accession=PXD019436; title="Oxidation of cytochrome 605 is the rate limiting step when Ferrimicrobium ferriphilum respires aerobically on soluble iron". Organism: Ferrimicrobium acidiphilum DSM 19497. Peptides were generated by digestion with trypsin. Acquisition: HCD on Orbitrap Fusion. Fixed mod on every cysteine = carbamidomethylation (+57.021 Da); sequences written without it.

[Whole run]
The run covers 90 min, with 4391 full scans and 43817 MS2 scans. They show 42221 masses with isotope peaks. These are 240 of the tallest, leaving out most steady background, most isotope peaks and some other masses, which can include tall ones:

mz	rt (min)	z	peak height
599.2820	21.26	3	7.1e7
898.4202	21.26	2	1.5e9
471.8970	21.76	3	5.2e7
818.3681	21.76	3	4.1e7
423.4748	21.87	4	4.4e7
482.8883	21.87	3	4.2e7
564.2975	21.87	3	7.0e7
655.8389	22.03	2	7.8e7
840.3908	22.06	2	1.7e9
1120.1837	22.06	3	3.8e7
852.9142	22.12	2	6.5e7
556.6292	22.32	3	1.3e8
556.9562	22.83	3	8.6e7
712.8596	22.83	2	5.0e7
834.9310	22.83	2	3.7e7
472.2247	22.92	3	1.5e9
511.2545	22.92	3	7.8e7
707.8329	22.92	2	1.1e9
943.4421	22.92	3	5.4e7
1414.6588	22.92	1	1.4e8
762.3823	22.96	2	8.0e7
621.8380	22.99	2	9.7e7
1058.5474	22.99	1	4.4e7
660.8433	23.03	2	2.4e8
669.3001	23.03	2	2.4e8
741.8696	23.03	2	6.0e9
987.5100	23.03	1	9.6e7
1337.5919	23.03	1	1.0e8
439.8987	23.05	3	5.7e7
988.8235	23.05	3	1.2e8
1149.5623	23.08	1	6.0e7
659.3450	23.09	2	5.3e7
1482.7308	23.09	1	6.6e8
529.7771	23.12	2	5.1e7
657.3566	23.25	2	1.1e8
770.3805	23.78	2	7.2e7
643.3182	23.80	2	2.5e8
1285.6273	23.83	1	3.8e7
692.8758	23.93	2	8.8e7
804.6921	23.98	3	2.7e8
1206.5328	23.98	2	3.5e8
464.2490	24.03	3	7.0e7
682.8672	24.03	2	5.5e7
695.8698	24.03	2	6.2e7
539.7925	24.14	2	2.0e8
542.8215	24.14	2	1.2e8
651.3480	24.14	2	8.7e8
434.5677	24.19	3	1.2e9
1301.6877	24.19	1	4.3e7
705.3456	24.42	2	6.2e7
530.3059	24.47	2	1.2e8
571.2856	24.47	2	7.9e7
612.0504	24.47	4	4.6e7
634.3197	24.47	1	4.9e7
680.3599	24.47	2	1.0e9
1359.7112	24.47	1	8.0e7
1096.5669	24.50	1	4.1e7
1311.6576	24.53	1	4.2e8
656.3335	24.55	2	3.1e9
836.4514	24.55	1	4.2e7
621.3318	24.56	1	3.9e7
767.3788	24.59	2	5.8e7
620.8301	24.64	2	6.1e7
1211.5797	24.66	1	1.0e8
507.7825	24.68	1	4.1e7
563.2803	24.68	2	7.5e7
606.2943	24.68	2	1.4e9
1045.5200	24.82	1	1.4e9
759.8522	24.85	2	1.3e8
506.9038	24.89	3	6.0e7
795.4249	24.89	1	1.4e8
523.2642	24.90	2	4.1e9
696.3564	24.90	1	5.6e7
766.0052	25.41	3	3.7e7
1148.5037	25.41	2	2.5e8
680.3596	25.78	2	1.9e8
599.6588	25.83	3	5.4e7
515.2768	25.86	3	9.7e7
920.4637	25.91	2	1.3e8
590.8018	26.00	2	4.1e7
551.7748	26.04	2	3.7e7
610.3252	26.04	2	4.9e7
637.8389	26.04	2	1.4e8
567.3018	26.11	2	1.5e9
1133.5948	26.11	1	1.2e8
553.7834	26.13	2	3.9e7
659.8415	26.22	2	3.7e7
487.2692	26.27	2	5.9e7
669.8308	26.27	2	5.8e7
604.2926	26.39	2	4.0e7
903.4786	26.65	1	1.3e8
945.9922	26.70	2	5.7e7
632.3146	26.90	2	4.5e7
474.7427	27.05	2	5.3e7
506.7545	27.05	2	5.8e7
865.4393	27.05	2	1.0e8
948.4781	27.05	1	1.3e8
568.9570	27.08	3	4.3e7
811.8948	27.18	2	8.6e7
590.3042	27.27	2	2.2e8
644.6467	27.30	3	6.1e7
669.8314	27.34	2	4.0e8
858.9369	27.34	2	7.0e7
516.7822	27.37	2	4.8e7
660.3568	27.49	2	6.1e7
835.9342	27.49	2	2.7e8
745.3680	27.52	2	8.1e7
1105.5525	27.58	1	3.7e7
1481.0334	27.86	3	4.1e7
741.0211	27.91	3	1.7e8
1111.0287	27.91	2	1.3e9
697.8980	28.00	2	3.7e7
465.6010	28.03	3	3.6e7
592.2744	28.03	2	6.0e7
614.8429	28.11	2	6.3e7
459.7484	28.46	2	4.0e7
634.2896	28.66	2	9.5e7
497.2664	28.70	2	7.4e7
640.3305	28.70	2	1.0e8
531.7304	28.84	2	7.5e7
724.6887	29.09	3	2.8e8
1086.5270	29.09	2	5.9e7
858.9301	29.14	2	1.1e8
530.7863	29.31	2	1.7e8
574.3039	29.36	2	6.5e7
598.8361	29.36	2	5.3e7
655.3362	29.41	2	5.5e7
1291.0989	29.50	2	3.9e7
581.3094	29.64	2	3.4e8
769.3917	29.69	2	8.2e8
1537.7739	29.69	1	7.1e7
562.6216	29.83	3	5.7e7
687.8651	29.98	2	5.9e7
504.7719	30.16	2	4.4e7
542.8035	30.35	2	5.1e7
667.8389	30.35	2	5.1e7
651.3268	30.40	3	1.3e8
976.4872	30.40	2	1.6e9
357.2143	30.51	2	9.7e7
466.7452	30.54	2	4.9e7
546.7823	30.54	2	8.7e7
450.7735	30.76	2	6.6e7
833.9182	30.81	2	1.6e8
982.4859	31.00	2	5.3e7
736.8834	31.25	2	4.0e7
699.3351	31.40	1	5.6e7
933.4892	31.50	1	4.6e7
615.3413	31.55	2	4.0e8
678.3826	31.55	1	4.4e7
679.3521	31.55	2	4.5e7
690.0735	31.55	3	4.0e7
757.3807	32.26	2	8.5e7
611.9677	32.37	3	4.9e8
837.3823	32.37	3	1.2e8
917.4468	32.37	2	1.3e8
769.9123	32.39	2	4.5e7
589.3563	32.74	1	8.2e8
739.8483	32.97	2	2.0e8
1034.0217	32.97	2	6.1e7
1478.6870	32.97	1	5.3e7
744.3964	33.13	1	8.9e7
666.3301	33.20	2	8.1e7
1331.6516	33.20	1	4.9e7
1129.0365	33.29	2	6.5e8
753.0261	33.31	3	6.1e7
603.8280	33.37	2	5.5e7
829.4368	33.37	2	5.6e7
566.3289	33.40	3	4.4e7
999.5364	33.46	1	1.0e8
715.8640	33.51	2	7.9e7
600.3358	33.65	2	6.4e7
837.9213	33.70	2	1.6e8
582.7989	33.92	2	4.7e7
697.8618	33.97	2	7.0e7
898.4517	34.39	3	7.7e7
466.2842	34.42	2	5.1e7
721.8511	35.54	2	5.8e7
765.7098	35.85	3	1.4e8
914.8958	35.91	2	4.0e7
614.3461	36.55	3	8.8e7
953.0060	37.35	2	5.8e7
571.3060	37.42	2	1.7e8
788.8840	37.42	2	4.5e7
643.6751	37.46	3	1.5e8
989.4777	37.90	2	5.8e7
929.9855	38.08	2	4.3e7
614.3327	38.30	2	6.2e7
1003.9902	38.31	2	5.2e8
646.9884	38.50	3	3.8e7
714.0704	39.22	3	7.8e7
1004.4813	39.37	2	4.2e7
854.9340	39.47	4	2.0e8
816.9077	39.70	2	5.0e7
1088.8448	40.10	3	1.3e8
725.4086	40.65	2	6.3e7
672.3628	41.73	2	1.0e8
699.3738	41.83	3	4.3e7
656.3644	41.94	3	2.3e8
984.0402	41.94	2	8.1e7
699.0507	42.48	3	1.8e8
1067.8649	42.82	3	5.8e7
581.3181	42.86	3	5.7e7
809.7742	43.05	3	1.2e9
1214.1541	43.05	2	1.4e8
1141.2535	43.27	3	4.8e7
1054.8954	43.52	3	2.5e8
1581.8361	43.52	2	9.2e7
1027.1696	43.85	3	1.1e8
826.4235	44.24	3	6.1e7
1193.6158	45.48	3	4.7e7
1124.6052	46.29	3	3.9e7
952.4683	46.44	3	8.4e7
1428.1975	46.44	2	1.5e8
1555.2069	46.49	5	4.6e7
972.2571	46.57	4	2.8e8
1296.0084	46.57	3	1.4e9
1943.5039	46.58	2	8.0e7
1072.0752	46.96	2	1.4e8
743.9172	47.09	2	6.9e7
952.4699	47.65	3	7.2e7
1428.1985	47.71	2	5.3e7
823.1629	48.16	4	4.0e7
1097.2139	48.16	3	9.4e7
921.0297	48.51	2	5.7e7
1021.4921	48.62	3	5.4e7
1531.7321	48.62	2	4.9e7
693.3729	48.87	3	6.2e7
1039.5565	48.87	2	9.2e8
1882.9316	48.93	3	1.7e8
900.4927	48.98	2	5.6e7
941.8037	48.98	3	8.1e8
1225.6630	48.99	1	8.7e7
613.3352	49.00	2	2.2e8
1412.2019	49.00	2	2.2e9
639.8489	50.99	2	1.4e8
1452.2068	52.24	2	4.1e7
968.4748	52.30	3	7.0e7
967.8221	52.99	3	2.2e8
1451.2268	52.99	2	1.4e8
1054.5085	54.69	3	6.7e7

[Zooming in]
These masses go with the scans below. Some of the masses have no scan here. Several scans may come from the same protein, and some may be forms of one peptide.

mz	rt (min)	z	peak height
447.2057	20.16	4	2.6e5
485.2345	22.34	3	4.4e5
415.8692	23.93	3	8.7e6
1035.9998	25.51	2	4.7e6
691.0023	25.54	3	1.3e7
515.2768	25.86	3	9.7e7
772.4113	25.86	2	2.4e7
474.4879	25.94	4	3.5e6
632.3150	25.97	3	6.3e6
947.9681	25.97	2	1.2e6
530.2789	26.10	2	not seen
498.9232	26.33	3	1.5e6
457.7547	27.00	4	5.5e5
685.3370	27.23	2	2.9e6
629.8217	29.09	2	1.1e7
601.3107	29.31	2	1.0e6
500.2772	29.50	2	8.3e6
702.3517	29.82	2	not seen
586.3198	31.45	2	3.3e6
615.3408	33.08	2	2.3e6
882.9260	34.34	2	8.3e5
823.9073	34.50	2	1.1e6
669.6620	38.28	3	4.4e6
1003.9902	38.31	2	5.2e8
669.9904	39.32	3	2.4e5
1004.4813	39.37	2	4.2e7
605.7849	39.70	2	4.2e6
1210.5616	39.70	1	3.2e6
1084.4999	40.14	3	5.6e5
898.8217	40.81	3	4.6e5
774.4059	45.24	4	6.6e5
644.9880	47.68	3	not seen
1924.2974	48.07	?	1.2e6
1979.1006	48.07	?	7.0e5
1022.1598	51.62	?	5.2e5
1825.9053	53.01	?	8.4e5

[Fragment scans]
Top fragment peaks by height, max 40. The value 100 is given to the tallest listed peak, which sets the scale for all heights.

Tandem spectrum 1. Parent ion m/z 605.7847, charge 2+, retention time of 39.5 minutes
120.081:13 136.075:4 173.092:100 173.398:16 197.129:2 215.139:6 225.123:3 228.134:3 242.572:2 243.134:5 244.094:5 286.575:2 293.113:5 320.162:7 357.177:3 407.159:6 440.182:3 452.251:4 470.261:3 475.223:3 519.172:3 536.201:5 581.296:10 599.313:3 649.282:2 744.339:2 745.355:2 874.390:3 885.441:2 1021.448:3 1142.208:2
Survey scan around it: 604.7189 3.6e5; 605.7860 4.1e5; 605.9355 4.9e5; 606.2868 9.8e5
Fragment matches: 173.092 -> y2 +PG; 320.162 -> y3 +F; 243.134 -> b2 +EL; 470.261 -> b4 +LN; 225.123 -> b2-H2O; 452.251 -> b4-H2O; 581.296 -> b5-H2O; 874.390 -> b7-NH3; 1021.448 -> b8-NH3; 215.139 -> a2; 228.134 -> int LN; 244.094 -> int NE; 293.113 -> int EY; 357.177 -> int LNE; 407.159 -> int NEY; 440.182 -> int YEF; 536.201 -> int NEYE; 120.081 -> immonium F; 136.075 -> immonium Y
Matches:
1. ELLNEYEFPG	firm

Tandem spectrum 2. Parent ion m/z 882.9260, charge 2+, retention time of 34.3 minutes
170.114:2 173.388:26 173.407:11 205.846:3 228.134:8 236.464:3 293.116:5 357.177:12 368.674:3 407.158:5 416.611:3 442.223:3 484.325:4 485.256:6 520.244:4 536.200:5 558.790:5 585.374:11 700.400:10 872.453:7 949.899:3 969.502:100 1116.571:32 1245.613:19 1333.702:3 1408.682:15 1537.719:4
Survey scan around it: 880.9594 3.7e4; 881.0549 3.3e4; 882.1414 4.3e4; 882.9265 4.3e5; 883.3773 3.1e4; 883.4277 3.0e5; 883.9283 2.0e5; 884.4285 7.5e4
Fragment matches: 484.325 -> y4; 585.374 -> y5 +T; 700.400 -> y6 +D; 872.453 -> y8 +GD; 969.502 -> y9 +P; 485.256 -> y9++; 1116.571 -> y10 +F; 558.790 -> y10++; 1245.613 -> y11 +E; 1408.682 -> y12 +Y; 1537.719 -> y13 +E; 228.134 -> b2 +LN; 357.177 -> b3 +E; 520.244 -> b4 +Y; 293.116 -> int EY; 407.158 -> int NEY; 536.200 -> int NEYE
Matches:
1. LNEYEFPGDDTPIVR	firm

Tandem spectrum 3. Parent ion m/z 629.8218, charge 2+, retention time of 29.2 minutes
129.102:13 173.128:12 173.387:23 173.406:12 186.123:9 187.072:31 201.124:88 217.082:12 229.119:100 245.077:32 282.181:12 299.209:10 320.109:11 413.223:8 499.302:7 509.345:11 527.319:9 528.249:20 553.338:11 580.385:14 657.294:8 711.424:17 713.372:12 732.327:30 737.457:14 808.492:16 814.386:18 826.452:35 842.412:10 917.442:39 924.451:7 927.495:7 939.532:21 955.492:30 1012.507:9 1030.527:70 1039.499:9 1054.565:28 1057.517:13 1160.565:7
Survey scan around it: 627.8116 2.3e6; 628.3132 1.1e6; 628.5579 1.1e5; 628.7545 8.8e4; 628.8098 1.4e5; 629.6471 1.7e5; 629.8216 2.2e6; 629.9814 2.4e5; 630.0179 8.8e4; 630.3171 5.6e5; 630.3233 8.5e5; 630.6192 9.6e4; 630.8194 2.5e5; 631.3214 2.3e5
Fragment matches: 320.109 -> y3 +DEG; 732.327 -> y7; 917.442 -> y9 +GK; 1030.527 -> y10 +L; 229.119 -> b2 +VE; 527.319 -> b5 +LGK; 737.457 -> b7 +PI; 808.492 -> b8 +A; 939.532 -> b9 +M; 1054.565 -> b10 +D; 187.072 -> y2-H2O; 842.412 -> y8-H2O; 1012.507 -> y10-H2O; 201.124 -> a2; 186.123 -> int GK; 217.082 -> int DE-CO; 245.077 -> int DE; 282.181 -> int PIA; 299.209 -> int LGK; 413.223 -> int PIAM; 528.249 -> int PIAMD; 657.294 -> int PIAMDE
Matches:
1. VELGKPIAMDEG	firm

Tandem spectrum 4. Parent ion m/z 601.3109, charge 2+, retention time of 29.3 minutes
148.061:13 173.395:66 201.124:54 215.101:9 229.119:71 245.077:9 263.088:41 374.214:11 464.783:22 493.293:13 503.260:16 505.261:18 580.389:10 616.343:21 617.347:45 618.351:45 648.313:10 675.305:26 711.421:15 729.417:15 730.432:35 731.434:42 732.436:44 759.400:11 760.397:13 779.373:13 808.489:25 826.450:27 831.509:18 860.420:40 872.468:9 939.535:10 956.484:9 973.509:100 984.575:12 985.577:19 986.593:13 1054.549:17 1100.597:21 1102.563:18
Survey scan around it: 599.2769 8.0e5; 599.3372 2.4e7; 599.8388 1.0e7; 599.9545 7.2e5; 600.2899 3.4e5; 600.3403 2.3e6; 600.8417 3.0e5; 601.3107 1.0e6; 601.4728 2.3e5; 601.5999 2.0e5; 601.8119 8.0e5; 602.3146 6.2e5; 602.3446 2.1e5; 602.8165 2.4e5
Compared with scan 3, this peptide measures about 57.02 Da lighter. Shared peaks include that scan's b2, b8 and b9. Moved by the same mass: that scan's y3 to 263.088 (y2 here), y7 to 675.305 (y6 here), y9 to 860.420 (y8 here), y10 to 973.509 (y9 here).
Fragment matches: 148.061 -> y1 +E; 263.088 -> y2 +D; 675.305 -> y6; 860.420 -> y8 +GK; 973.509 -> y9 +L; 229.119 -> b2 +VE; 808.489 -> b8; 939.535 -> b9 +M; 245.077 -> y2-H2O; 956.484 -> y9-NH3; 201.124 -> a2
Matches:
1. VELGKPIAMDE	firm

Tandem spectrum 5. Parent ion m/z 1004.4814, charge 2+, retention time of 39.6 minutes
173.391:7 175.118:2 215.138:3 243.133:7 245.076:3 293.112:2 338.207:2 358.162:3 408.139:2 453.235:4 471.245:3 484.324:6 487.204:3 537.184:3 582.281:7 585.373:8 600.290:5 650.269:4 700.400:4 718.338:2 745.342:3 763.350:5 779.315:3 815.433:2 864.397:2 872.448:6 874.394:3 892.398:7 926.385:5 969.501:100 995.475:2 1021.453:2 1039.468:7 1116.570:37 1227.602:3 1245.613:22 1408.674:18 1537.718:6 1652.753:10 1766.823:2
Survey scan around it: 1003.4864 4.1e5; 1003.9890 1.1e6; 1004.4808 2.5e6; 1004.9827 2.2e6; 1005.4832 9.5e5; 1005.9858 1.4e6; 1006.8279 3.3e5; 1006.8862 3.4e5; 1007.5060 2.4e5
Against scan 2, this peptide measures about 243.11 Da heavier. The peaks in common include that scan's y5, y6, y8, y9, y10, y11, y12 and y13. Moved by the same mass: scan 2's b2 to 471.245 (b4 here), b3 to 600.290 (b5 here), b4 to 763.350 (b6 here).
Fragment matches: 175.118 -> y1 +R; 484.324 -> y4 +PIV; 585.373 -> y5 +T; 700.400 -> y6 +D; 815.433 -> y7 +D; 872.448 -> y8 +G; 969.501 -> y9 +P; 1116.570 -> y10 +F; 1245.613 -> y11 +E; 1408.674 -> y12 +Y; 1537.718 -> y13 +E; 1652.753 -> y14 +N(+0.98); 243.133 -> b2 +EL; 471.245 -> b4 +LN(+0.98); 600.290 -> b5 +E; 763.350 -> b6 +Y; 892.398 -> b7 +E; 1039.468 -> b8 +F; 1227.602 -> y11-H2O; 338.207 -> b3-H2O; 453.235 -> b4-H2O; 582.281 -> b5-H2O; 745.342 -> b6-H2O; 1021.453 -> b8-H2O; 215.138 -> a2; 864.397 -> a7; 995.475 -> p-H2O++; 245.076 -> int N(+0.98)E; 293.112 -> int EY; 358.162 -> int LN(+0.98)E; 408.139 -> int N(+0.98)EY; 537.184 -> int N(+0.98)EYE
Matches:
1. ELLN(+0.98)EYEFPGDDTPIVR	firm

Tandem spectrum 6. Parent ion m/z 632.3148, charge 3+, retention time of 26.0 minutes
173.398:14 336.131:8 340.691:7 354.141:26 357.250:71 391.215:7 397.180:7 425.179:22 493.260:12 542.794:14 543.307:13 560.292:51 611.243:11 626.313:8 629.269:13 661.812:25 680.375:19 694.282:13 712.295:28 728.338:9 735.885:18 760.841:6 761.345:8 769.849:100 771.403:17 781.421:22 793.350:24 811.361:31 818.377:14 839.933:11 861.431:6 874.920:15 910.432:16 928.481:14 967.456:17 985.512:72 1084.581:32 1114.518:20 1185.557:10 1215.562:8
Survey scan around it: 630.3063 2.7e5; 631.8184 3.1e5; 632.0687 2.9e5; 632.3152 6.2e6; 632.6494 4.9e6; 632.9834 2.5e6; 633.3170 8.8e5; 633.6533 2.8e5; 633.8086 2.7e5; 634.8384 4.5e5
Fragment matches: 357.250 -> y3 +PIK; 680.375 -> y6 +HAD; 340.691 -> y6++; 781.421 -> y7 +T; 391.215 -> y7++; 985.512 -> y9 +GF; 493.260 -> y9++; 1084.581 -> y10 +V; 542.794 -> y10++; 735.885 -> y14++; 771.403 -> y15++ +A; 839.933 -> y16++ +H; 560.292 -> y16+++; 354.141 -> b3 +SEH; 425.179 -> b4 +A; 611.243 -> b6 +GE; 712.295 -> b7 +T; 811.361 -> b8 +V; 910.432 -> b9 +V; 967.456 -> b10 +G; 1114.518 -> b11 +F; 1215.562 -> b12 +T; 769.849 -> b15++ +HAD; 818.377 -> b16++ +P; 874.920 -> b17++ +I; 336.131 -> b3-H2O; 694.282 -> b7-H2O; 793.350 -> b8-H2O; 397.180 -> b8-H2O++; 760.841 -> b15-H2O++; 626.313 -> p-H2O+++; 761.345 -> b15-H2O++ isotope
Matches:
1. SEHAGETVVGFTHADPIK	firm

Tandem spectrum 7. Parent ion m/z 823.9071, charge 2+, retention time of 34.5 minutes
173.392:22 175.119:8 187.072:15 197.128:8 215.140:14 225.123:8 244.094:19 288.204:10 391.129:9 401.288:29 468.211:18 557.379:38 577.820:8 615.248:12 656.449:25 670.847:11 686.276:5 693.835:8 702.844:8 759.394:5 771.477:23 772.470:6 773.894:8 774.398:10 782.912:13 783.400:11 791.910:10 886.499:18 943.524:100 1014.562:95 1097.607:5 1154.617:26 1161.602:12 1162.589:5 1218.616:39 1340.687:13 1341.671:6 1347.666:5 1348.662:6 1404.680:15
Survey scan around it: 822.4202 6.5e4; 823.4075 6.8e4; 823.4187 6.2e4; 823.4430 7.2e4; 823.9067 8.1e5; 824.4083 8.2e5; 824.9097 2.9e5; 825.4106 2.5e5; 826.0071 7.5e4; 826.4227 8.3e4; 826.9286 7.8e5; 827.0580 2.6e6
Fragment matches: 175.119 -> y1 +R; 288.204 -> y2 +L; 401.288 -> y3 +L; 557.379 -> y5 +GV; 656.449 -> y6 +V; 771.477 -> y7 +N(+0.98); 886.499 -> y8 +D; 943.524 -> y9 +G; 1014.562 -> y10 +A; 1161.602 -> y11 +M(+15.99); 1218.616 -> y12 +G; 1347.666 -> y13 +E; 1404.680 -> y14 +G; 702.844 -> y14++; 759.394 -> y15++ +L; 1154.617 -> y12-CH4SO; 1340.687 -> y14-CH4SO; 670.847 -> y14-CH4SO++; 693.835 -> y14-H2O++; 225.123 -> b2-H2O; 468.211 -> b5-H2O; 615.248 -> b6-H2O; 686.276 -> b7-H2O; 215.140 -> a2; 791.910 -> p-CH4SO++; 187.072 -> int GE; 244.094 -> int GEG; 391.129 -> int GEGM(+15.99); 1348.662 -> y13 isotope
Matches:
1. ELGEGM(+15.99)AGDN(+0.98)VGVLLR	firm

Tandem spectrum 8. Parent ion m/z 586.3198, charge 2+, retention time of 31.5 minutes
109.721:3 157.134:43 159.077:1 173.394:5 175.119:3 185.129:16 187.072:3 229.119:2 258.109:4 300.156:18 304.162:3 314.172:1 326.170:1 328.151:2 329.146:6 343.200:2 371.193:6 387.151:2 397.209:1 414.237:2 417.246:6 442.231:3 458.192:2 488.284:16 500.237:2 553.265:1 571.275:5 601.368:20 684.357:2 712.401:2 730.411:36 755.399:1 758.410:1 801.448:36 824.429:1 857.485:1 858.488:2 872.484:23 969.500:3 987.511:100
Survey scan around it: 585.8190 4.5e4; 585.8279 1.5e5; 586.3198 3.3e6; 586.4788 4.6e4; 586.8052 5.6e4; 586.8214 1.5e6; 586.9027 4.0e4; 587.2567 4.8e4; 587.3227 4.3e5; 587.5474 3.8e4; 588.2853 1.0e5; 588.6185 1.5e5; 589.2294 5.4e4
Fragment matches: 175.119 -> y1 +R; 304.162 -> y2 +E; 417.246 -> y3 +L; 488.284 -> y4 +A; 601.368 -> y5 +L; 730.411 -> y6 +E; 801.448 -> y7 +A; 872.484 -> y8 +A; 987.511 -> y9 +D; 185.129 -> b2 +AI; 300.156 -> b3 +D; 371.193 -> b4 +A; 442.231 -> b5 +A; 571.275 -> b6 +E; 684.357 -> b7 +L; 755.399 -> b8 +A; 712.401 -> y6-H2O; 969.500 -> y9-H2O; 553.265 -> b6-H2O; 157.134 -> a2; 343.200 -> a4; 414.237 -> a5; 159.077 -> int DA-CO; 187.072 -> int DA; 229.119 -> int ID; 258.109 -> int DAA; 314.172 -> int AEL; 387.151 -> int DAAE
Matches:
1. AIDAAELALER	firm

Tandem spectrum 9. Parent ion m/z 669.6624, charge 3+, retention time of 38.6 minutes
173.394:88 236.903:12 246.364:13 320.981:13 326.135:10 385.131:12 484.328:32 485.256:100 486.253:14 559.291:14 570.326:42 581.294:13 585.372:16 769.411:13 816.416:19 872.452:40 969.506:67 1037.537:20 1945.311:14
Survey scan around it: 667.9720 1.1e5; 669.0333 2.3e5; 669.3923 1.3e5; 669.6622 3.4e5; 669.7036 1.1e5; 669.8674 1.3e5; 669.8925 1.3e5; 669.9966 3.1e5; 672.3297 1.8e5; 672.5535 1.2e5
Compared with scan 5, this peptide measures about 0.98 Da lighter. The peaks in common include scan 5's y4, y5, y8 and y9.
Fragment matches: 484.328 -> y4; 585.372 -> y5 +T; 872.452 -> y8 +GDD; 969.506 -> y9 +P; 485.256 -> y9++; 581.294 -> b5-H2O
Matches:
1. ELLNEYEFPGDDTPIVR	good

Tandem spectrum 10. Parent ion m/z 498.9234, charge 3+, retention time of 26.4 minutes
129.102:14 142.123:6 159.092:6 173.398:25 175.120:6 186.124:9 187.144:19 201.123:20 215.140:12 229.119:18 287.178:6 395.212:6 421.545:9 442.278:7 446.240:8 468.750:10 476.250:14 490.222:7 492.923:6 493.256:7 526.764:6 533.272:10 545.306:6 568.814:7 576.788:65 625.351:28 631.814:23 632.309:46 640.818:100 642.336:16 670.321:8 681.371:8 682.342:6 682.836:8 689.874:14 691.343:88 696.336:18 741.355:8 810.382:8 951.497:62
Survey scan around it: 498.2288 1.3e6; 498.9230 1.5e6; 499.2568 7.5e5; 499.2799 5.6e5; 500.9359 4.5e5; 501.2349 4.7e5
Fragment matches: 175.120 -> y1 +R; 287.178 -> y4++ +RLE; 395.212 -> y6++ +TD; 468.750 -> y7++ +F; 533.272 -> y8++ +E; 576.788 -> y9++ +S; 640.818 -> y10++ +Q; 691.343 -> y11++ +T; 215.140 -> b2 +LT; 631.814 -> y10-H2O++; 632.309 -> y10-NH3++; 682.342 -> y11-H2O++; 187.144 -> a2; 492.923 -> p-H2O+++; 493.256 -> p-H2O+++ isotope
Matches:
1. LTQSEFTDRLER	firm

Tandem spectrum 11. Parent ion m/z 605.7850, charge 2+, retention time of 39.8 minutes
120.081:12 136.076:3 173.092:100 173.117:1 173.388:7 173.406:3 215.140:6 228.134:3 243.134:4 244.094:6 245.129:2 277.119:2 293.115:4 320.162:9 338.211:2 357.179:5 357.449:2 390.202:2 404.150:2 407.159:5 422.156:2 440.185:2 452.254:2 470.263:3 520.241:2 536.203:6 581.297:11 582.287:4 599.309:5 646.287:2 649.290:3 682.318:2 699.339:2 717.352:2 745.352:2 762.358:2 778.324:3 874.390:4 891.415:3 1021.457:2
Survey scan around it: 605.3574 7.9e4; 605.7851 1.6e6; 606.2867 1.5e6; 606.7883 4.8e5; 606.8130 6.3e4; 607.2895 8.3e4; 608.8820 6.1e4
Same precursor as scan 1 and at about the same time. Shared peaks include that scan's b2, b4, y2 and y3.
Fragment matches: 173.092 -> y2 +PG; 320.162 -> y3 +F; 243.134 -> b2 +EL; 470.263 -> b4 +LN; 599.309 -> b5 +E; 762.358 -> b6 +Y; 891.415 -> b7 +E; 338.211 -> b3-H2O; 452.254 -> b4-H2O; 581.297 -> b5-H2O; 582.287 -> b5-NH3; 745.352 -> b6-NH3; 874.390 -> b7-NH3; 1021.457 -> b8-NH3; 215.140 -> a2; 228.134 -> int LN; 244.094 -> int NE; 245.129 -> int FP; 277.119 -> int EF; 293.115 -> int EY; 357.179 -> int LNE; 407.159 -> int NEY; 422.156 -> int EYE; 440.185 -> int YEF; 520.241 -> int LNEY; 536.203 -> int NEYE; 120.081 -> immonium F; 136.076 -> immonium Y
Matches:
1. ELLNEYEFPG	firm

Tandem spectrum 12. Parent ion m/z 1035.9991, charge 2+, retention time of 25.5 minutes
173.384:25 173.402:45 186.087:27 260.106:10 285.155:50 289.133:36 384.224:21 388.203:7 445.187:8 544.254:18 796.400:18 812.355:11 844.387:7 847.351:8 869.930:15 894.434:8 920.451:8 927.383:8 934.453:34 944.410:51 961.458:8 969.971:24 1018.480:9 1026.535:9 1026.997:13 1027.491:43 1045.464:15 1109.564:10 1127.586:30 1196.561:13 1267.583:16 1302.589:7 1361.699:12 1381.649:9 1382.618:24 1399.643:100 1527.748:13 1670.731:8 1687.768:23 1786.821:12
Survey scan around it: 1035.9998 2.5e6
Fragment matches: 847.351 -> y7; 944.410 -> y8 +P; 1045.464 -> y9 +T; 1302.589 -> y12 +GSI; 1399.643 -> y13 +P; 1527.748 -> y14 +K; 1687.768 -> y15 +C; 844.387 -> y15++; 1786.821 -> y16 +V; 186.087 -> b2 +GQ; 285.155 -> b3 +V; 384.224 -> b4 +V; 544.254 -> b5 +C; 1026.535 -> b10; 1127.586 -> b11 +T; 1361.699 -> b13 +PH; 796.400 -> b15++ +TE; 869.930 -> b16++ +F; 934.453 -> b17++ +E; 969.971 -> b18++ +A; 927.383 -> y8-NH3; 1381.649 -> y13-H2O; 1382.618 -> y13-NH3; 1670.731 -> y15-NH3; 1109.564 -> b11-H2O; 961.458 -> b18-NH3++; 1026.997 -> p-H2O++; 1027.491 -> p-NH3++; 260.106 -> int VC; 289.133 -> int CK; 388.203 -> int VCK
Matches:
1. GQVVCKPGSITPHTEFEAN	firm

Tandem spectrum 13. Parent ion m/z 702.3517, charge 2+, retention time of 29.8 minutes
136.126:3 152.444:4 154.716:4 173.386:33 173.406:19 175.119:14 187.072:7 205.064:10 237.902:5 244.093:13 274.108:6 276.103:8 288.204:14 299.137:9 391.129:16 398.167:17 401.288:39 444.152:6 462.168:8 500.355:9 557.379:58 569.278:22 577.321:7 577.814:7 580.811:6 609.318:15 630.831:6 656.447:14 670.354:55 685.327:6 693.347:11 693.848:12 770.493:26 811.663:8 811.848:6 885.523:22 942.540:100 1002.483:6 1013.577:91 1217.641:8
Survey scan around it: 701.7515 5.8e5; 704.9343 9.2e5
Compared with scan 7, the neutral mass is about 243.11 Da lighter. Recurring here: that scan's y1, y2, y3, y5 and y6.
Fragment matches: 175.119 -> y1 +R; 288.204 -> y2 +L; 401.288 -> y3 +L; 500.355 -> y4 +V; 557.379 -> y5 +G; 656.447 -> y6 +V; 770.493 -> y7 +N; 885.523 -> y8 +D; 942.540 -> y9 +G; 1013.577 -> y10 +A; 580.811 -> y11++ +M(+15.99); 1217.641 -> y12 +G; 609.318 -> y12++; 187.072 -> b2 +GE; 244.093 -> b3 +G; 391.129 -> b4 +M(+15.99); 462.168 -> b5 +A; 577.321 -> y12-CH4SO++; 398.167 -> b5-CH4SO; 444.152 -> b5-H2O; 670.354 -> p-CH4SO++; 693.347 -> p-H2O++; 693.848 -> p-NH3++; 205.064 -> int GM(+15.99); 276.103 -> int GM(+15.99)A
Matches:
1. GEGM(+15.99)AGDNVGVLLR	firm

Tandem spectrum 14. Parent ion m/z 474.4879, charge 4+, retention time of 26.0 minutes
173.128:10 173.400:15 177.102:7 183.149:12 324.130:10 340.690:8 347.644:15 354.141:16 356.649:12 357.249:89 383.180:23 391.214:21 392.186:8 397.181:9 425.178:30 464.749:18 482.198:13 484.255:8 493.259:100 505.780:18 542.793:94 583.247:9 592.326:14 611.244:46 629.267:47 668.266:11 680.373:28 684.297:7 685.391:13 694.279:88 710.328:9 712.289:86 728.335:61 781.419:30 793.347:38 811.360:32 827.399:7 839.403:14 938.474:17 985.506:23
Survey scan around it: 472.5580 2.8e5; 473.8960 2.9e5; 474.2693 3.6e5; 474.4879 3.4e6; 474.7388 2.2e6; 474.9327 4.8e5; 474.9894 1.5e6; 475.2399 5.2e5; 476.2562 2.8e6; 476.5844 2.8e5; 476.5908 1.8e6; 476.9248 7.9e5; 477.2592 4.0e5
The same neutral mass as scan 6, at another charge and at about the same time. The peaks in common include scan 6's y3, y6, y6++, y7, y7++, y9, y9++ and y10++.
Fragment matches: 357.249 -> y3 +PIK; 680.373 -> y6 +HAD; 340.690 -> y6++; 781.419 -> y7 +T; 391.214 -> y7++; 464.749 -> y8++ +F; 985.506 -> y9 +G; 493.259 -> y9++; 542.793 -> y10++ +V; 592.326 -> y11++ +V; 354.141 -> b3 +SEH; 425.178 -> b4 +A; 482.198 -> b5 +G; 611.244 -> b6 +E; 712.289 -> b7 +T; 356.649 -> b7++; 811.360 -> b8 +V; 484.255 -> y9-H2O++; 694.279 -> b7-H2O; 347.644 -> b7-H2O++; 793.347 -> b8-H2O; 397.181 -> b8-H2O++; 583.247 -> a6; 684.297 -> a7; 324.130 -> int HAD
Matches:
1. SEHAGETVVGFTHADPIK	firm

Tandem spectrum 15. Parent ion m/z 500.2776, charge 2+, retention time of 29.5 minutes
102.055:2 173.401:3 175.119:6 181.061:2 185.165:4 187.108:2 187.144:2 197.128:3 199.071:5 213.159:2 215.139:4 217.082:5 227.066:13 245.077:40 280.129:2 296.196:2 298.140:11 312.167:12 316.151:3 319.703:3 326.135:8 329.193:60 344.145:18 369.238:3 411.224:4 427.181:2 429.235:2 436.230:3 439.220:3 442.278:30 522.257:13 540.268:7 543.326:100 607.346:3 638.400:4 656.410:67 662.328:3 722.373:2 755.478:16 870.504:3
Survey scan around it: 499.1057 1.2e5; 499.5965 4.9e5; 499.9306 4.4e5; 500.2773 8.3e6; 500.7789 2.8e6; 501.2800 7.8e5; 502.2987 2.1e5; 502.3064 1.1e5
Fragment matches: 175.119 -> y1 +R; 329.193 -> y3 +PG; 442.278 -> y4 +I; 543.326 -> y5 +T; 656.410 -> y6 +L; 755.478 -> y7 +V; 870.504 -> y8 +D; 245.077 -> b2 +ED; 344.145 -> b3 +V; 312.167 -> y3-NH3; 638.400 -> y6-H2O; 319.703 -> y6-H2O++; 369.238 -> y7-H2O++; 227.066 -> b2-H2O; 326.135 -> b3-H2O; 439.220 -> b4-H2O; 540.268 -> b5-H2O; 102.055 -> a1; 217.082 -> a2; 316.151 -> a3; 185.165 -> int VL-CO; 187.144 -> int LT-CO; 197.128 -> int LT-H2O; 213.159 -> int VL; 215.139 -> int LT; 429.235 -> int DVLT
Matches:
1. EDVLTIPGR	firm

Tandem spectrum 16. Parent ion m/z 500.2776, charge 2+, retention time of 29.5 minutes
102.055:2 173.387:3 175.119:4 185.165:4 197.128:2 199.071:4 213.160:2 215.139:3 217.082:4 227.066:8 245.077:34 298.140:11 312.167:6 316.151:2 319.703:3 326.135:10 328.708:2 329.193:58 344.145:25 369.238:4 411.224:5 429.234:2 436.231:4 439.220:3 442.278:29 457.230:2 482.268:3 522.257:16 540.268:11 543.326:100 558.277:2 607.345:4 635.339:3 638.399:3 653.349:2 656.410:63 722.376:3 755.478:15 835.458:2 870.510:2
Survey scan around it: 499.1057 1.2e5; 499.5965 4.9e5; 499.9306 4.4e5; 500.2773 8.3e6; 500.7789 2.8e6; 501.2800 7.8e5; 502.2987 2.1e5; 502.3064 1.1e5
The same precursor as scan 15 and at about the same time. Recurring here: scan 15's b3, y1, y3, y4, y5, y6, y7 and y8.
Fragment matches: 175.119 -> y1 +R; 329.193 -> y3 +PG; 442.278 -> y4 +I; 543.326 -> y5 +T; 656.410 -> y6 +L; 328.708 -> y6++; 755.478 -> y7 +V; 870.510 -> y8 +D; 245.077 -> b2 +ED; 344.145 -> b3 +V; 457.230 -> b4 +L; 558.277 -> b5 +T; 312.167 -> y3-NH3; 638.399 -> y6-H2O; 319.703 -> y6-H2O++; 369.238 -> y7-H2O++; 227.066 -> b2-H2O; 326.135 -> b3-H2O; 439.220 -> b4-H2O; 540.268 -> b5-H2O; 653.349 -> b6-H2O; 102.055 -> a1; 217.082 -> a2; 316.151 -> a3; 429.234 -> a4; 185.165 -> int VL-CO; 197.128 -> int LT-H2O; 213.160 -> int VL; 215.139 -> int LT
Matches:
1. EDVLTIPGR	firm

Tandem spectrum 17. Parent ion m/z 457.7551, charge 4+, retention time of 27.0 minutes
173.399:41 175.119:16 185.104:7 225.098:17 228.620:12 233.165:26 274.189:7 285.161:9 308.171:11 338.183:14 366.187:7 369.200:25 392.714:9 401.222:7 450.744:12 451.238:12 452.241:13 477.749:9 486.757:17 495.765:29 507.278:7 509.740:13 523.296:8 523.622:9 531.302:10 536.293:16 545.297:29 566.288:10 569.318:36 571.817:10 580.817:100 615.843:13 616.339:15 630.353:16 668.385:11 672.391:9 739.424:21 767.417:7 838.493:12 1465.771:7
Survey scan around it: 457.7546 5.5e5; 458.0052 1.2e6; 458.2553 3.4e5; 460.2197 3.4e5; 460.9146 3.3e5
Fragment matches: 175.119 -> y1 +R; 369.200 -> y3 +GH; 185.104 -> y3++; 228.620 -> y4++ +S; 569.318 -> y5 +L; 285.161 -> y5++; 668.385 -> y6 +V; 739.424 -> y7 +A; 838.493 -> y8 +V; 615.843 -> y12++; 672.391 -> y13++ +L; 523.296 -> y15+++ +SH; 452.241 -> b8++; 495.765 -> b9++ +S; 545.297 -> b10++ +V; 580.817 -> b11++ +A; 630.353 -> b12++ +V; 486.757 -> b9-H2O++; 536.293 -> b10-H2O++; 571.817 -> b11-H2O++; 233.165 -> a2; 225.098 -> int SH; 338.183 -> int LSH; 616.339 -> y12++ isotope
Matches:
1. FLSHLPAHSVAVLSGHR	firm

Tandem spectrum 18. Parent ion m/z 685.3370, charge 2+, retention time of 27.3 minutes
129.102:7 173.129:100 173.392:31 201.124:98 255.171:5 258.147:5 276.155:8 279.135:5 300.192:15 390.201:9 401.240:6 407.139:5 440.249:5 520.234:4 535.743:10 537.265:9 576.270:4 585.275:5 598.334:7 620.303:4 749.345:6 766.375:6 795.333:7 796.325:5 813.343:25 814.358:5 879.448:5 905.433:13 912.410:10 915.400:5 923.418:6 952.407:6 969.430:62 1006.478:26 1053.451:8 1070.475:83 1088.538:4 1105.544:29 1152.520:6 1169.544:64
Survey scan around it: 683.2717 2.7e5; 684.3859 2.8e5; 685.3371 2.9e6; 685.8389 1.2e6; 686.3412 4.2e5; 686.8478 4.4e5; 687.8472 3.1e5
Fragment matches: 276.155 -> y2 +KE; 390.201 -> y3 +N; 537.265 -> y4 +F; 813.343 -> y6 +EM(+15.99); 912.410 -> y7 +V; 969.430 -> y8 +G; 1070.475 -> y9 +T; 535.743 -> y9++; 1169.544 -> y10 +V; 585.275 -> y10++; 201.124 -> b2 +TV; 300.192 -> b3 +V; 401.240 -> b4 +T; 258.147 -> y2-H2O; 520.234 -> y4-NH3; 620.303 -> y5-CH4SO; 749.345 -> y6-CH4SO; 795.333 -> y6-H2O; 796.325 -> y6-NH3; 905.433 -> y8-CH4SO; 952.407 -> y8-NH3; 1006.478 -> y9-CH4SO; 1053.451 -> y9-NH3; 1105.544 -> y10-CH4SO; 1152.520 -> y10-NH3; 576.270 -> y10-H2O++; 440.249 -> b5-H2O; 173.129 -> a2
Matches:
1. TVVTGVEM(+15.99)FNKE	firm

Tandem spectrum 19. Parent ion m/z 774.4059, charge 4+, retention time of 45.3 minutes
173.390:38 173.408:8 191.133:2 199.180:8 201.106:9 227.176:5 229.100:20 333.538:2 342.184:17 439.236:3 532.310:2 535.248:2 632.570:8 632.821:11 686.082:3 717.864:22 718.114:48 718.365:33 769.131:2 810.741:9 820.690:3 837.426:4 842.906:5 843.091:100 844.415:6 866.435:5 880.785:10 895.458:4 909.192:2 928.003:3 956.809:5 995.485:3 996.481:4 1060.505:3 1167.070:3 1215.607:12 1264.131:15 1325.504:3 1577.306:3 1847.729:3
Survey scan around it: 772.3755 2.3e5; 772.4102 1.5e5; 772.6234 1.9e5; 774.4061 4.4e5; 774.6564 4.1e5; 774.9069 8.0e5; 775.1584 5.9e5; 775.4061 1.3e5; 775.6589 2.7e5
Fragment matches: 866.435 -> y7; 995.485 -> y8 +E; 895.458 -> y14++; 1167.070 -> y19++; 1215.607 -> y20++ +P; 810.741 -> y20+++; 1264.131 -> y21++ +P; 843.091 -> y21+++; 880.785 -> y22+++ +L; 956.809 -> y24+++ +PM; 717.864 -> y24++++; 227.176 -> b2 +LI; 199.180 -> a2; 342.184 -> int IPM; 439.236 -> int PMLP; 718.114 -> y24++++ isotope; 718.365 -> y24++++ 2nd isotope; 996.481 -> y8 isotope
Matches:
1. LIPMLPPTLEAELRPYQHEGFVWAMR	good

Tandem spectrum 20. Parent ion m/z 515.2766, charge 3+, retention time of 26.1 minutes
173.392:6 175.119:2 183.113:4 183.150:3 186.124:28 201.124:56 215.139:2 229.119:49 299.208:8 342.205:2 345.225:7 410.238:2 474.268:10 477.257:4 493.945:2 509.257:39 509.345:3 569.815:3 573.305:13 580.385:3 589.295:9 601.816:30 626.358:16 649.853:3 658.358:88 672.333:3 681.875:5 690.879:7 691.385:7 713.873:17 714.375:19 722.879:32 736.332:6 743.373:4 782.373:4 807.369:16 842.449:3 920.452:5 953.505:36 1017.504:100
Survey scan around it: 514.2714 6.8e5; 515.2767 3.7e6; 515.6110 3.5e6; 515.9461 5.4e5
Fragment matches: 175.119 -> y1 +R; 345.225 -> y3 +GL; 474.268 -> y4 +E; 589.295 -> y5 +D; 736.332 -> y6 +M(+15.99); 807.369 -> y7 +A; 920.452 -> y8 +I; 1017.504 -> y9 +P; 509.257 -> y9++; 573.305 -> y10++ +K; 601.816 -> y11++ +G; 658.358 -> y12++ +L; 722.879 -> y13++ +E; 229.119 -> b2 +VE; 342.205 -> b3 +L; 672.333 -> y6-CH4SO; 743.373 -> y7-CH4SO; 953.505 -> y9-CH4SO; 477.257 -> y9-CH4SO++; 569.815 -> y11-CH4SO++; 626.358 -> y12-CH4SO++; 690.879 -> y13-CH4SO++; 713.873 -> y13-H2O++; 201.124 -> a2; 493.945 -> p-CH4SO+++; 186.124 -> int GK; 299.208 -> int LGK; 691.385 -> y13-CH4SO++ isotope; 714.375 -> y13-H2O++ isotope
Matches:
1. VELGKPIAM(+15.99)DEGLR	firm

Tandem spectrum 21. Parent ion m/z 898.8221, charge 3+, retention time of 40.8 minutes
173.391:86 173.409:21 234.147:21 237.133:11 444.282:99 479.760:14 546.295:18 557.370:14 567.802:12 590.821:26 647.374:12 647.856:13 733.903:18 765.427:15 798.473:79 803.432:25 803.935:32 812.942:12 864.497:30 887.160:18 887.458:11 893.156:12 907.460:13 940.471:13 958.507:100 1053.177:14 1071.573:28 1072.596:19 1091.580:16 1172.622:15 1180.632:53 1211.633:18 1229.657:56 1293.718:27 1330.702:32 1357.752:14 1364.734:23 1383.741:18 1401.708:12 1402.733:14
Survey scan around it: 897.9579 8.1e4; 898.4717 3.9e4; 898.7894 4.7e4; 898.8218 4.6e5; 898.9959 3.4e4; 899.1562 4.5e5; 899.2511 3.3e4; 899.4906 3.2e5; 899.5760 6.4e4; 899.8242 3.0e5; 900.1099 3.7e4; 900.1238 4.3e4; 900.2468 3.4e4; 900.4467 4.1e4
Fragment matches: 234.147 -> y2 +SK; 444.282 -> y4 +PL; 557.370 -> y5 +I; 798.473 -> y8 +PGS; 958.507 -> y9 +C; 479.760 -> y9++; 1071.573 -> y10 +I; 1172.622 -> y11 +T; 1229.657 -> y12 +G; 1330.702 -> y13 +T; 237.133 -> b2 +VH; 765.427 -> b7; 864.497 -> b8 +V; 1180.632 -> b12; 590.821 -> b12++; 1293.718 -> b13 +L; 647.374 -> b13++; 1364.734 -> b14 +A; 1211.633 -> y12-H2O; 1383.741 -> y14-H2O; 907.460 -> y19-NH3++; 1091.580 -> b11-H2O; 546.295 -> b11-H2O++; 803.432 -> b17-H2O++; 803.935 -> b17-NH3++; 940.471 -> b19-NH3++; 893.156 -> p-NH3+++
Matches:
1. VHSLSQLVSSAALATGTICPGSIPLSK	firm

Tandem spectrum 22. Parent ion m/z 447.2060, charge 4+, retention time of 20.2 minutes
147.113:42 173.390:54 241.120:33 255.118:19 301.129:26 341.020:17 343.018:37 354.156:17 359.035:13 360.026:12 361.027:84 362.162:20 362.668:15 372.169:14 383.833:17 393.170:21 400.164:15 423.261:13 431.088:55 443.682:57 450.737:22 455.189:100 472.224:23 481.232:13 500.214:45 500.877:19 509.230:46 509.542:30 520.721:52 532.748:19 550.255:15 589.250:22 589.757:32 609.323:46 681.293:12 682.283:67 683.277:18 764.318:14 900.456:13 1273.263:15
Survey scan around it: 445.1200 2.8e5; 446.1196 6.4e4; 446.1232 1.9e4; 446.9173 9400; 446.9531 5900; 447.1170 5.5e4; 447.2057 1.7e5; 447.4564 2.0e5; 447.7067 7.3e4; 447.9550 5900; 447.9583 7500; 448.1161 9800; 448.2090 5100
Fragment matches: 147.113 -> y1 +K; 423.261 -> y3 +YI; 609.323 -> y5 +AD; 900.456 -> y8 +PGH; 450.737 -> y8++; 589.757 -> y10++ +DM(+31.99); 472.224 -> y12+++ +HV; 550.255 -> y14+++ +YA; 301.129 -> b2 +HY; 372.169 -> b3 +A; 509.230 -> b4 +H; 255.118 -> b4++; 362.162 -> b6++ +VD; 443.682 -> b7++ +M(+31.99); 520.721 -> b9++ +PG; 589.250 -> b10++ +H; 393.170 -> b10+++; 682.283 -> b12++ +AD; 455.189 -> b12+++; 509.542 -> b13+++ +Y; 354.156 -> b3-H2O; 481.232 -> a4
Matches:
1. HYAHVDM(+31.99)PGHADYIK	good

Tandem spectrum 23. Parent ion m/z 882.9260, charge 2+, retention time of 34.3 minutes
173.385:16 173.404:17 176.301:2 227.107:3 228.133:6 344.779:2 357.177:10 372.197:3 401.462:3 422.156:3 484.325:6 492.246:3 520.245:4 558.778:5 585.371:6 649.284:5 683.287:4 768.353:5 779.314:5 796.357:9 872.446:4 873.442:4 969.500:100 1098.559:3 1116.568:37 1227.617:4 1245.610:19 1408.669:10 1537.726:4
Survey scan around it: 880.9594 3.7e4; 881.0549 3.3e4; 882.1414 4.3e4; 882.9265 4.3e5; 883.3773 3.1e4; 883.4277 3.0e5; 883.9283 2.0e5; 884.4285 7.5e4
The same precursor as scan 2 and at about the same time. Shared peaks include that scan's y4, y5, y8, y9, y10, y11, y12 and y13.
Fragment matches: 484.325 -> y4; 585.371 -> y5 +T; 872.446 -> y8 +GDD; 969.500 -> y9 +P; 1116.568 -> y10 +F; 1245.610 -> y11 +E; 1408.669 -> y12 +Y; 1537.726 -> y13 +E; 228.133 -> b2 +LN; 357.177 -> b3 +E; 520.245 -> b4 +Y; 649.284 -> b5 +E; 796.357 -> b6 +F; 1098.559 -> y10-H2O; 1227.617 -> y11-H2O; 779.314 -> b6-NH3; 492.246 -> a4; 768.353 -> a6; 422.156 -> int EYE; 873.442 -> y8 isotope
Matches:
1. LNEYEFPGDDTPIVR	firm

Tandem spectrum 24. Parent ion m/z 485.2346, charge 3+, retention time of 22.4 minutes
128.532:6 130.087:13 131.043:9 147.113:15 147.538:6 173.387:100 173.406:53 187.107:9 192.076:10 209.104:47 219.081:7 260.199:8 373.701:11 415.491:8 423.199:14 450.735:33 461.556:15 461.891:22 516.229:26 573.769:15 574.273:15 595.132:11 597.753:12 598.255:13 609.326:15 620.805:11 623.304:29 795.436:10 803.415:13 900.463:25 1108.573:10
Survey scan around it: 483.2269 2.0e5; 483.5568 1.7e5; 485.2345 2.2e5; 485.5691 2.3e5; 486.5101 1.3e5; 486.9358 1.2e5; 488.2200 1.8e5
Against scan 22, this peptide measures about 332.11 Da lighter. The peaks in common include scan 22's y1, y5, y8 and y8++. Shifted by that mass, divided by the ion's charge: that scan's b12++ to 516.229 (b10++ here).
Fragment matches: 147.113 -> y1 +K; 260.199 -> y2 +I; 609.326 -> y5 +ADY; 373.701 -> y6++ +H; 803.415 -> y7 +G; 900.463 -> y8 +P; 450.735 -> y8++; 573.769 -> y10++ +DM; 623.304 -> y11++ +V; 461.556 -> y12+++ +H; 209.104 -> b2 +AH; 423.199 -> b4 +VD; 516.229 -> b10++; 597.753 -> b11++ +Y; 130.087 -> y1-NH3; 461.891 -> y12+++ isotope; 574.273 -> y10++ isotope; 598.255 -> b11++ isotope
Matches:
1. AHVDMPGHADYIK	firm

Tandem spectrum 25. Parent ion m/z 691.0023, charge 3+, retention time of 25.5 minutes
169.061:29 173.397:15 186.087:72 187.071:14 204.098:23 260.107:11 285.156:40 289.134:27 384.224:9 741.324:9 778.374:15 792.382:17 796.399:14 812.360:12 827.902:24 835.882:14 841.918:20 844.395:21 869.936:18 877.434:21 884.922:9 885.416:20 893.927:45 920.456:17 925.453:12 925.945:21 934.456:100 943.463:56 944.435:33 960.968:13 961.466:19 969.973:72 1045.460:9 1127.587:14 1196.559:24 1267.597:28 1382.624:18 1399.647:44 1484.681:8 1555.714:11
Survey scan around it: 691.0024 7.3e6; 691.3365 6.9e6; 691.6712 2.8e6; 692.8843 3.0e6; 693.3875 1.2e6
Same neutral mass as scan 12, at another charge and at about the same time. The peaks in common include that scan's b11, b15++, b16++, b17++, b18++, y9, y13 and y15++.
Fragment matches: 204.098 -> y2 +AN; 1045.460 -> y9; 1399.647 -> y13; 844.395 -> y15++ +CK; 893.927 -> y16++ +V; 943.463 -> y17++ +V; 186.087 -> b2 +GQ; 285.156 -> b3 +V; 384.224 -> b4 +V; 1127.587 -> b11; 796.399 -> b15++; 869.936 -> b16++ +F; 934.456 -> b17++ +E; 969.973 -> b18++ +A; 187.071 -> y2-NH3; 1382.624 -> y13-NH3; 835.882 -> y15-NH3++; 884.922 -> y16-H2O++; 885.416 -> y16-NH3++; 169.061 -> b2-NH3; 925.453 -> b17-H2O++; 925.945 -> b17-NH3++; 960.968 -> b18-H2O++; 961.466 -> b18-NH3++; 260.107 -> int VC; 289.134 -> int CK; 741.324 -> int PHTEFE
Matches:
1. GQVVCKPGSITPHTEFEAN	firm

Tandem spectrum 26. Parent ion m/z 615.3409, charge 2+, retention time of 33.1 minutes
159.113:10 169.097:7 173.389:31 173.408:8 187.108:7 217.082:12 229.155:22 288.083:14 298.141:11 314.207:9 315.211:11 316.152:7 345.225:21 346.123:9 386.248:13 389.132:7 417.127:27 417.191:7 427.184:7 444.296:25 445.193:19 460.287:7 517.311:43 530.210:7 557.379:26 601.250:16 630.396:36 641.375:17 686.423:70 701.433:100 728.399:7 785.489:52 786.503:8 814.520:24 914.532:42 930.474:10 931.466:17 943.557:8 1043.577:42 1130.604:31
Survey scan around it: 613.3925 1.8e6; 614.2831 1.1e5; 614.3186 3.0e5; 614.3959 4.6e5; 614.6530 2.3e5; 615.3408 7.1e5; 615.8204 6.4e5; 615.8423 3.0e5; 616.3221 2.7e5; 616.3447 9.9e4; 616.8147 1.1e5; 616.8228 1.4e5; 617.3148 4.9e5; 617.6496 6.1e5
Fragment matches: 345.225 -> y3 +GLR; 444.296 -> y4 +V; 557.379 -> y5 +I; 686.423 -> y6 +E; 785.489 -> y7 +V; 914.532 -> y8 +E; 1043.577 -> y9 +E; 1130.604 -> y10 +S; 187.108 -> b2 +VS; 316.152 -> b3 +E; 445.193 -> b4 +E; 169.097 -> b2-H2O; 298.141 -> b3-H2O; 427.184 -> b4-H2O; 159.113 -> a2; 217.082 -> int SE; 346.123 -> int SEE
Matches:
1. VSEEVEIVGLR	firm

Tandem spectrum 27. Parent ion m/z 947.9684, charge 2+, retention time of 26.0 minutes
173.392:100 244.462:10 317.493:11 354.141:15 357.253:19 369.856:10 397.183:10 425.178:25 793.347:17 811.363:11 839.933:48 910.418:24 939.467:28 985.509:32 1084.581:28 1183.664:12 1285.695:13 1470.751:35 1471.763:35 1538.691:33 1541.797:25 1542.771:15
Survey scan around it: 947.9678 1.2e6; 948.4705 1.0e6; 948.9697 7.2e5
The same neutral mass as scan 14, in a different charge state and at about the same time. The peaks in common include scan 14's b3, b4, b8, y3 and y9.
Fragment matches: 357.253 -> y3 +PIK; 985.509 -> y9; 1084.581 -> y10 +V; 1470.751 -> y14; 1541.797 -> y15 +A; 839.933 -> y16++ +H; 354.141 -> b3 +SEH; 425.178 -> b4 +A; 811.363 -> b8; 910.418 -> b9 +V; 1538.691 -> b15; 793.347 -> b8-H2O; 397.183 -> a4; 939.467 -> p-NH3++; 1471.763 -> y14 isotope
Matches:
1. SEHAGETVVGFTHADPIK	good

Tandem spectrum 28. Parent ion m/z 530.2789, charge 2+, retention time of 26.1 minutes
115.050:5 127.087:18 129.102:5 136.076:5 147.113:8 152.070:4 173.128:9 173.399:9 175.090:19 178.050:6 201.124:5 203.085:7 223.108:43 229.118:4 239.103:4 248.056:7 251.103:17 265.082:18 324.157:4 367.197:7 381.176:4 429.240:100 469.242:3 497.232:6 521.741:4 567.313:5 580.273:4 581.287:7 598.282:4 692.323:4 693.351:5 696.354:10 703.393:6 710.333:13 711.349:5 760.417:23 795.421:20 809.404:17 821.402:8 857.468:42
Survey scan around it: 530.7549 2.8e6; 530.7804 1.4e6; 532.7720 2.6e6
Fragment matches: 147.113 -> y1 +K; 703.393 -> y6; 760.417 -> y7 +G; 857.468 -> y8 +P; 429.240 -> y8++; 203.085 -> b2 +AM; 129.102 -> y1-H2O; 175.090 -> a2; 497.232 -> int PGDNI; 598.282 -> int PGDNIT
Matches:
1. AMPGDNITIK	fair

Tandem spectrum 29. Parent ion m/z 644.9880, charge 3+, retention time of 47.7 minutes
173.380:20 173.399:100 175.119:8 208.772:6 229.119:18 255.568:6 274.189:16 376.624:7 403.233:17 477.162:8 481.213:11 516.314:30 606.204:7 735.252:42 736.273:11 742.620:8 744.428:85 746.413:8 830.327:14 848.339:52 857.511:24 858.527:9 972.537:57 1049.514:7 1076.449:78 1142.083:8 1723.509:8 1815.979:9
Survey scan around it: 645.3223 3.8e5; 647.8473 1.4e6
Fragment matches: 175.119 -> y1 +R; 274.189 -> y2 +V; 403.233 -> y3 +E; 516.314 -> y4 +L; 744.428 -> y6 +VE; 857.511 -> y7 +L; 972.537 -> y8 +D; 477.162 -> b4; 606.204 -> b5 +E; 735.252 -> b6 +E; 848.339 -> b7 +L; 1076.449 -> b9 +LD; 830.327 -> b7-H2O; 229.119 -> int LD
Matches:
1. M(+15.99)VDDEELLDLVELEVR	firm

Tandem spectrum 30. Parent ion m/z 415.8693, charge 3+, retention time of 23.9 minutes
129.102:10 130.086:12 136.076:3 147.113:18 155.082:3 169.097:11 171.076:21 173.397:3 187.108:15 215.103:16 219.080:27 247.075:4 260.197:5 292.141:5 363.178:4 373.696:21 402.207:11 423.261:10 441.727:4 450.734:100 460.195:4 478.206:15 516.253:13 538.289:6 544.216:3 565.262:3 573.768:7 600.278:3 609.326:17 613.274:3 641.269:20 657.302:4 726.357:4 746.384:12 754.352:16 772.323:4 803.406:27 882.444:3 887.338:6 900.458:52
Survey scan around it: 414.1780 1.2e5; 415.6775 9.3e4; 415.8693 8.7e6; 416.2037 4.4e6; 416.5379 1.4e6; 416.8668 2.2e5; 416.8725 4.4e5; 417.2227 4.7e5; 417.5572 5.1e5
Compared with scan 24, the neutral mass is about 208.10 Da lighter. Recurring here: scan 24's y1, y2, y5, y6++, y7, y8, y8++ and y10++. Moved by the same mass: scan 24's b4 to 215.103 (b2 here).
Fragment matches: 147.113 -> y1 +K; 260.197 -> y2 +I; 423.261 -> y3 +Y; 538.289 -> y4 +D; 609.326 -> y5 +A; 746.384 -> y6 +H; 373.696 -> y6++; 803.406 -> y7 +G; 402.207 -> y7++; 900.458 -> y8 +P; 450.734 -> y8++; 516.253 -> y9++ +M; 573.768 -> y10++ +D; 215.103 -> b2 +VD; 129.102 -> y1-H2O; 130.086 -> y1-NH3; 882.444 -> y8-H2O; 441.727 -> y8-H2O++; 187.108 -> a2; 155.082 -> int PG; 219.080 -> int DM-CO; 247.075 -> int DM; 292.141 -> int PGH; 363.178 -> int PGHA; 478.206 -> int PGHAD; 641.269 -> int PGHADY; 136.076 -> immonium Y
Matches:
1. VDMPGHADYIK	firm

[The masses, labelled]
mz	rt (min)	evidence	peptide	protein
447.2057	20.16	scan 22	HYAHVDM(+31.99)PGHADYIK	tuf
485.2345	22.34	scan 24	AHVDMPGHADYIK	tuf
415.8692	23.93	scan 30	VDMPGHADYIK	tuf
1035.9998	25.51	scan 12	GQVVCKPGSITPHTEFEAN	tuf
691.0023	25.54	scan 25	GQVVCKPGSITPHTEFEAN	tuf
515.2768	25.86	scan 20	VELGKPIAM(+15.99)DEGLR	tuf
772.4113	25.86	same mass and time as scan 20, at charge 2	VELGKPIAM(+15.99)DEGLR	tuf
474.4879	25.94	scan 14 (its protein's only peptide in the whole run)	SEHAGETVVGFTHADPIK	Bifunctional RNase H/acid phosphatase (A0A0D8FVF9) (rests on one peptide)
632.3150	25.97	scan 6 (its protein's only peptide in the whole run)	SEHAGETVVGFTHADPIK	Bifunctional RNase H/acid phosphatase (A0A0D8FVF9) (rests on one peptide)
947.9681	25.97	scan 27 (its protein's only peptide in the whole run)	SEHAGETVVGFTHADPIK	Bifunctional RNase H/acid phosphatase (A0A0D8FVF9) (rests on one peptide)
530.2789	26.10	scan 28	AMPGDNITIK (uncertain)	tuf, if the peptide is right
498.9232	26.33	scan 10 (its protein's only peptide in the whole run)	LTQSEFTDRLER	DUF1707 domain-containing protein (A0A0D8FRS4) (rests on one peptide)
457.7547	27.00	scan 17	FLSHLPAHSVAVLSGHR	qacA4
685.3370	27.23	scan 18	TVVTGVEM(+15.99)FNKE	tuf
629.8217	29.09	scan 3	VELGKPIAMDEG	tuf
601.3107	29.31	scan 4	VELGKPIAMDE	tuf
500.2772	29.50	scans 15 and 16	EDVLTIPGR	tuf
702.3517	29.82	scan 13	GEGM(+15.99)AGDNVGVLLR	tuf
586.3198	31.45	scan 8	AIDAAELALER	rapA
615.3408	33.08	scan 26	VSEEVEIVGLR	tuf
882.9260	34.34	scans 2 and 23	LNEYEFPGDDTPIVR	tuf
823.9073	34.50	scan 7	ELGEGM(+15.99)AGDN(+0.98)VGVLLR	tuf
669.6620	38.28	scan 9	ELLNEYEFPGDDTPIVR	tuf
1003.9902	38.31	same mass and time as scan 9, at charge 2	ELLNEYEFPGDDTPIVR	tuf
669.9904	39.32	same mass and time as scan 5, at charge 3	ELLN(+0.98)EYEFPGDDTPIVR	tuf
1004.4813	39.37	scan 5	ELLN(+0.98)EYEFPGDDTPIVR	tuf
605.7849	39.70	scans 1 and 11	ELLNEYEFPG	tuf
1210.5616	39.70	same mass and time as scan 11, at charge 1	ELLNEYEFPG	tuf
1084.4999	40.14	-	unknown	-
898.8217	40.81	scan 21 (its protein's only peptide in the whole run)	VHSLSQLVSSAALATGTICPGSIPLSK	Uncharacterized protein (A0A0D8FQY1) (rests on one peptide)
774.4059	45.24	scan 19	LIPMLPPTLEAELRPYQHEGFVWAMR	rapA
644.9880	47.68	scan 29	M(+15.99)VDDEELLDLVELEVR	tuf
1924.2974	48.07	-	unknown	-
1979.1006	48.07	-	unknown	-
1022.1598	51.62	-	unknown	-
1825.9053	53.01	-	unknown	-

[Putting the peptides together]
- Scans 1, 2, 3, 4, 5, 7, 9, 11, 12, 13, 15, 16, 18, 20, 22, 23, 24, 25, 26, 29 and 30: 16 peptides of Elongation factor Tu (tuf, A0A0D8FWX0). These scans cover residues 77-91, 141-173, 217-225, 240-250, 255-281, 291-309 and 362-375 of its 395 residues. Scan 28 may belong here too.
- Scans 8 and 19: 2 peptides of RNA polymerase-associated protein RapA (rapA, A0A0D8FVN3). These scans cover residues 862-887 and 1119-1129 of its 1333 residues.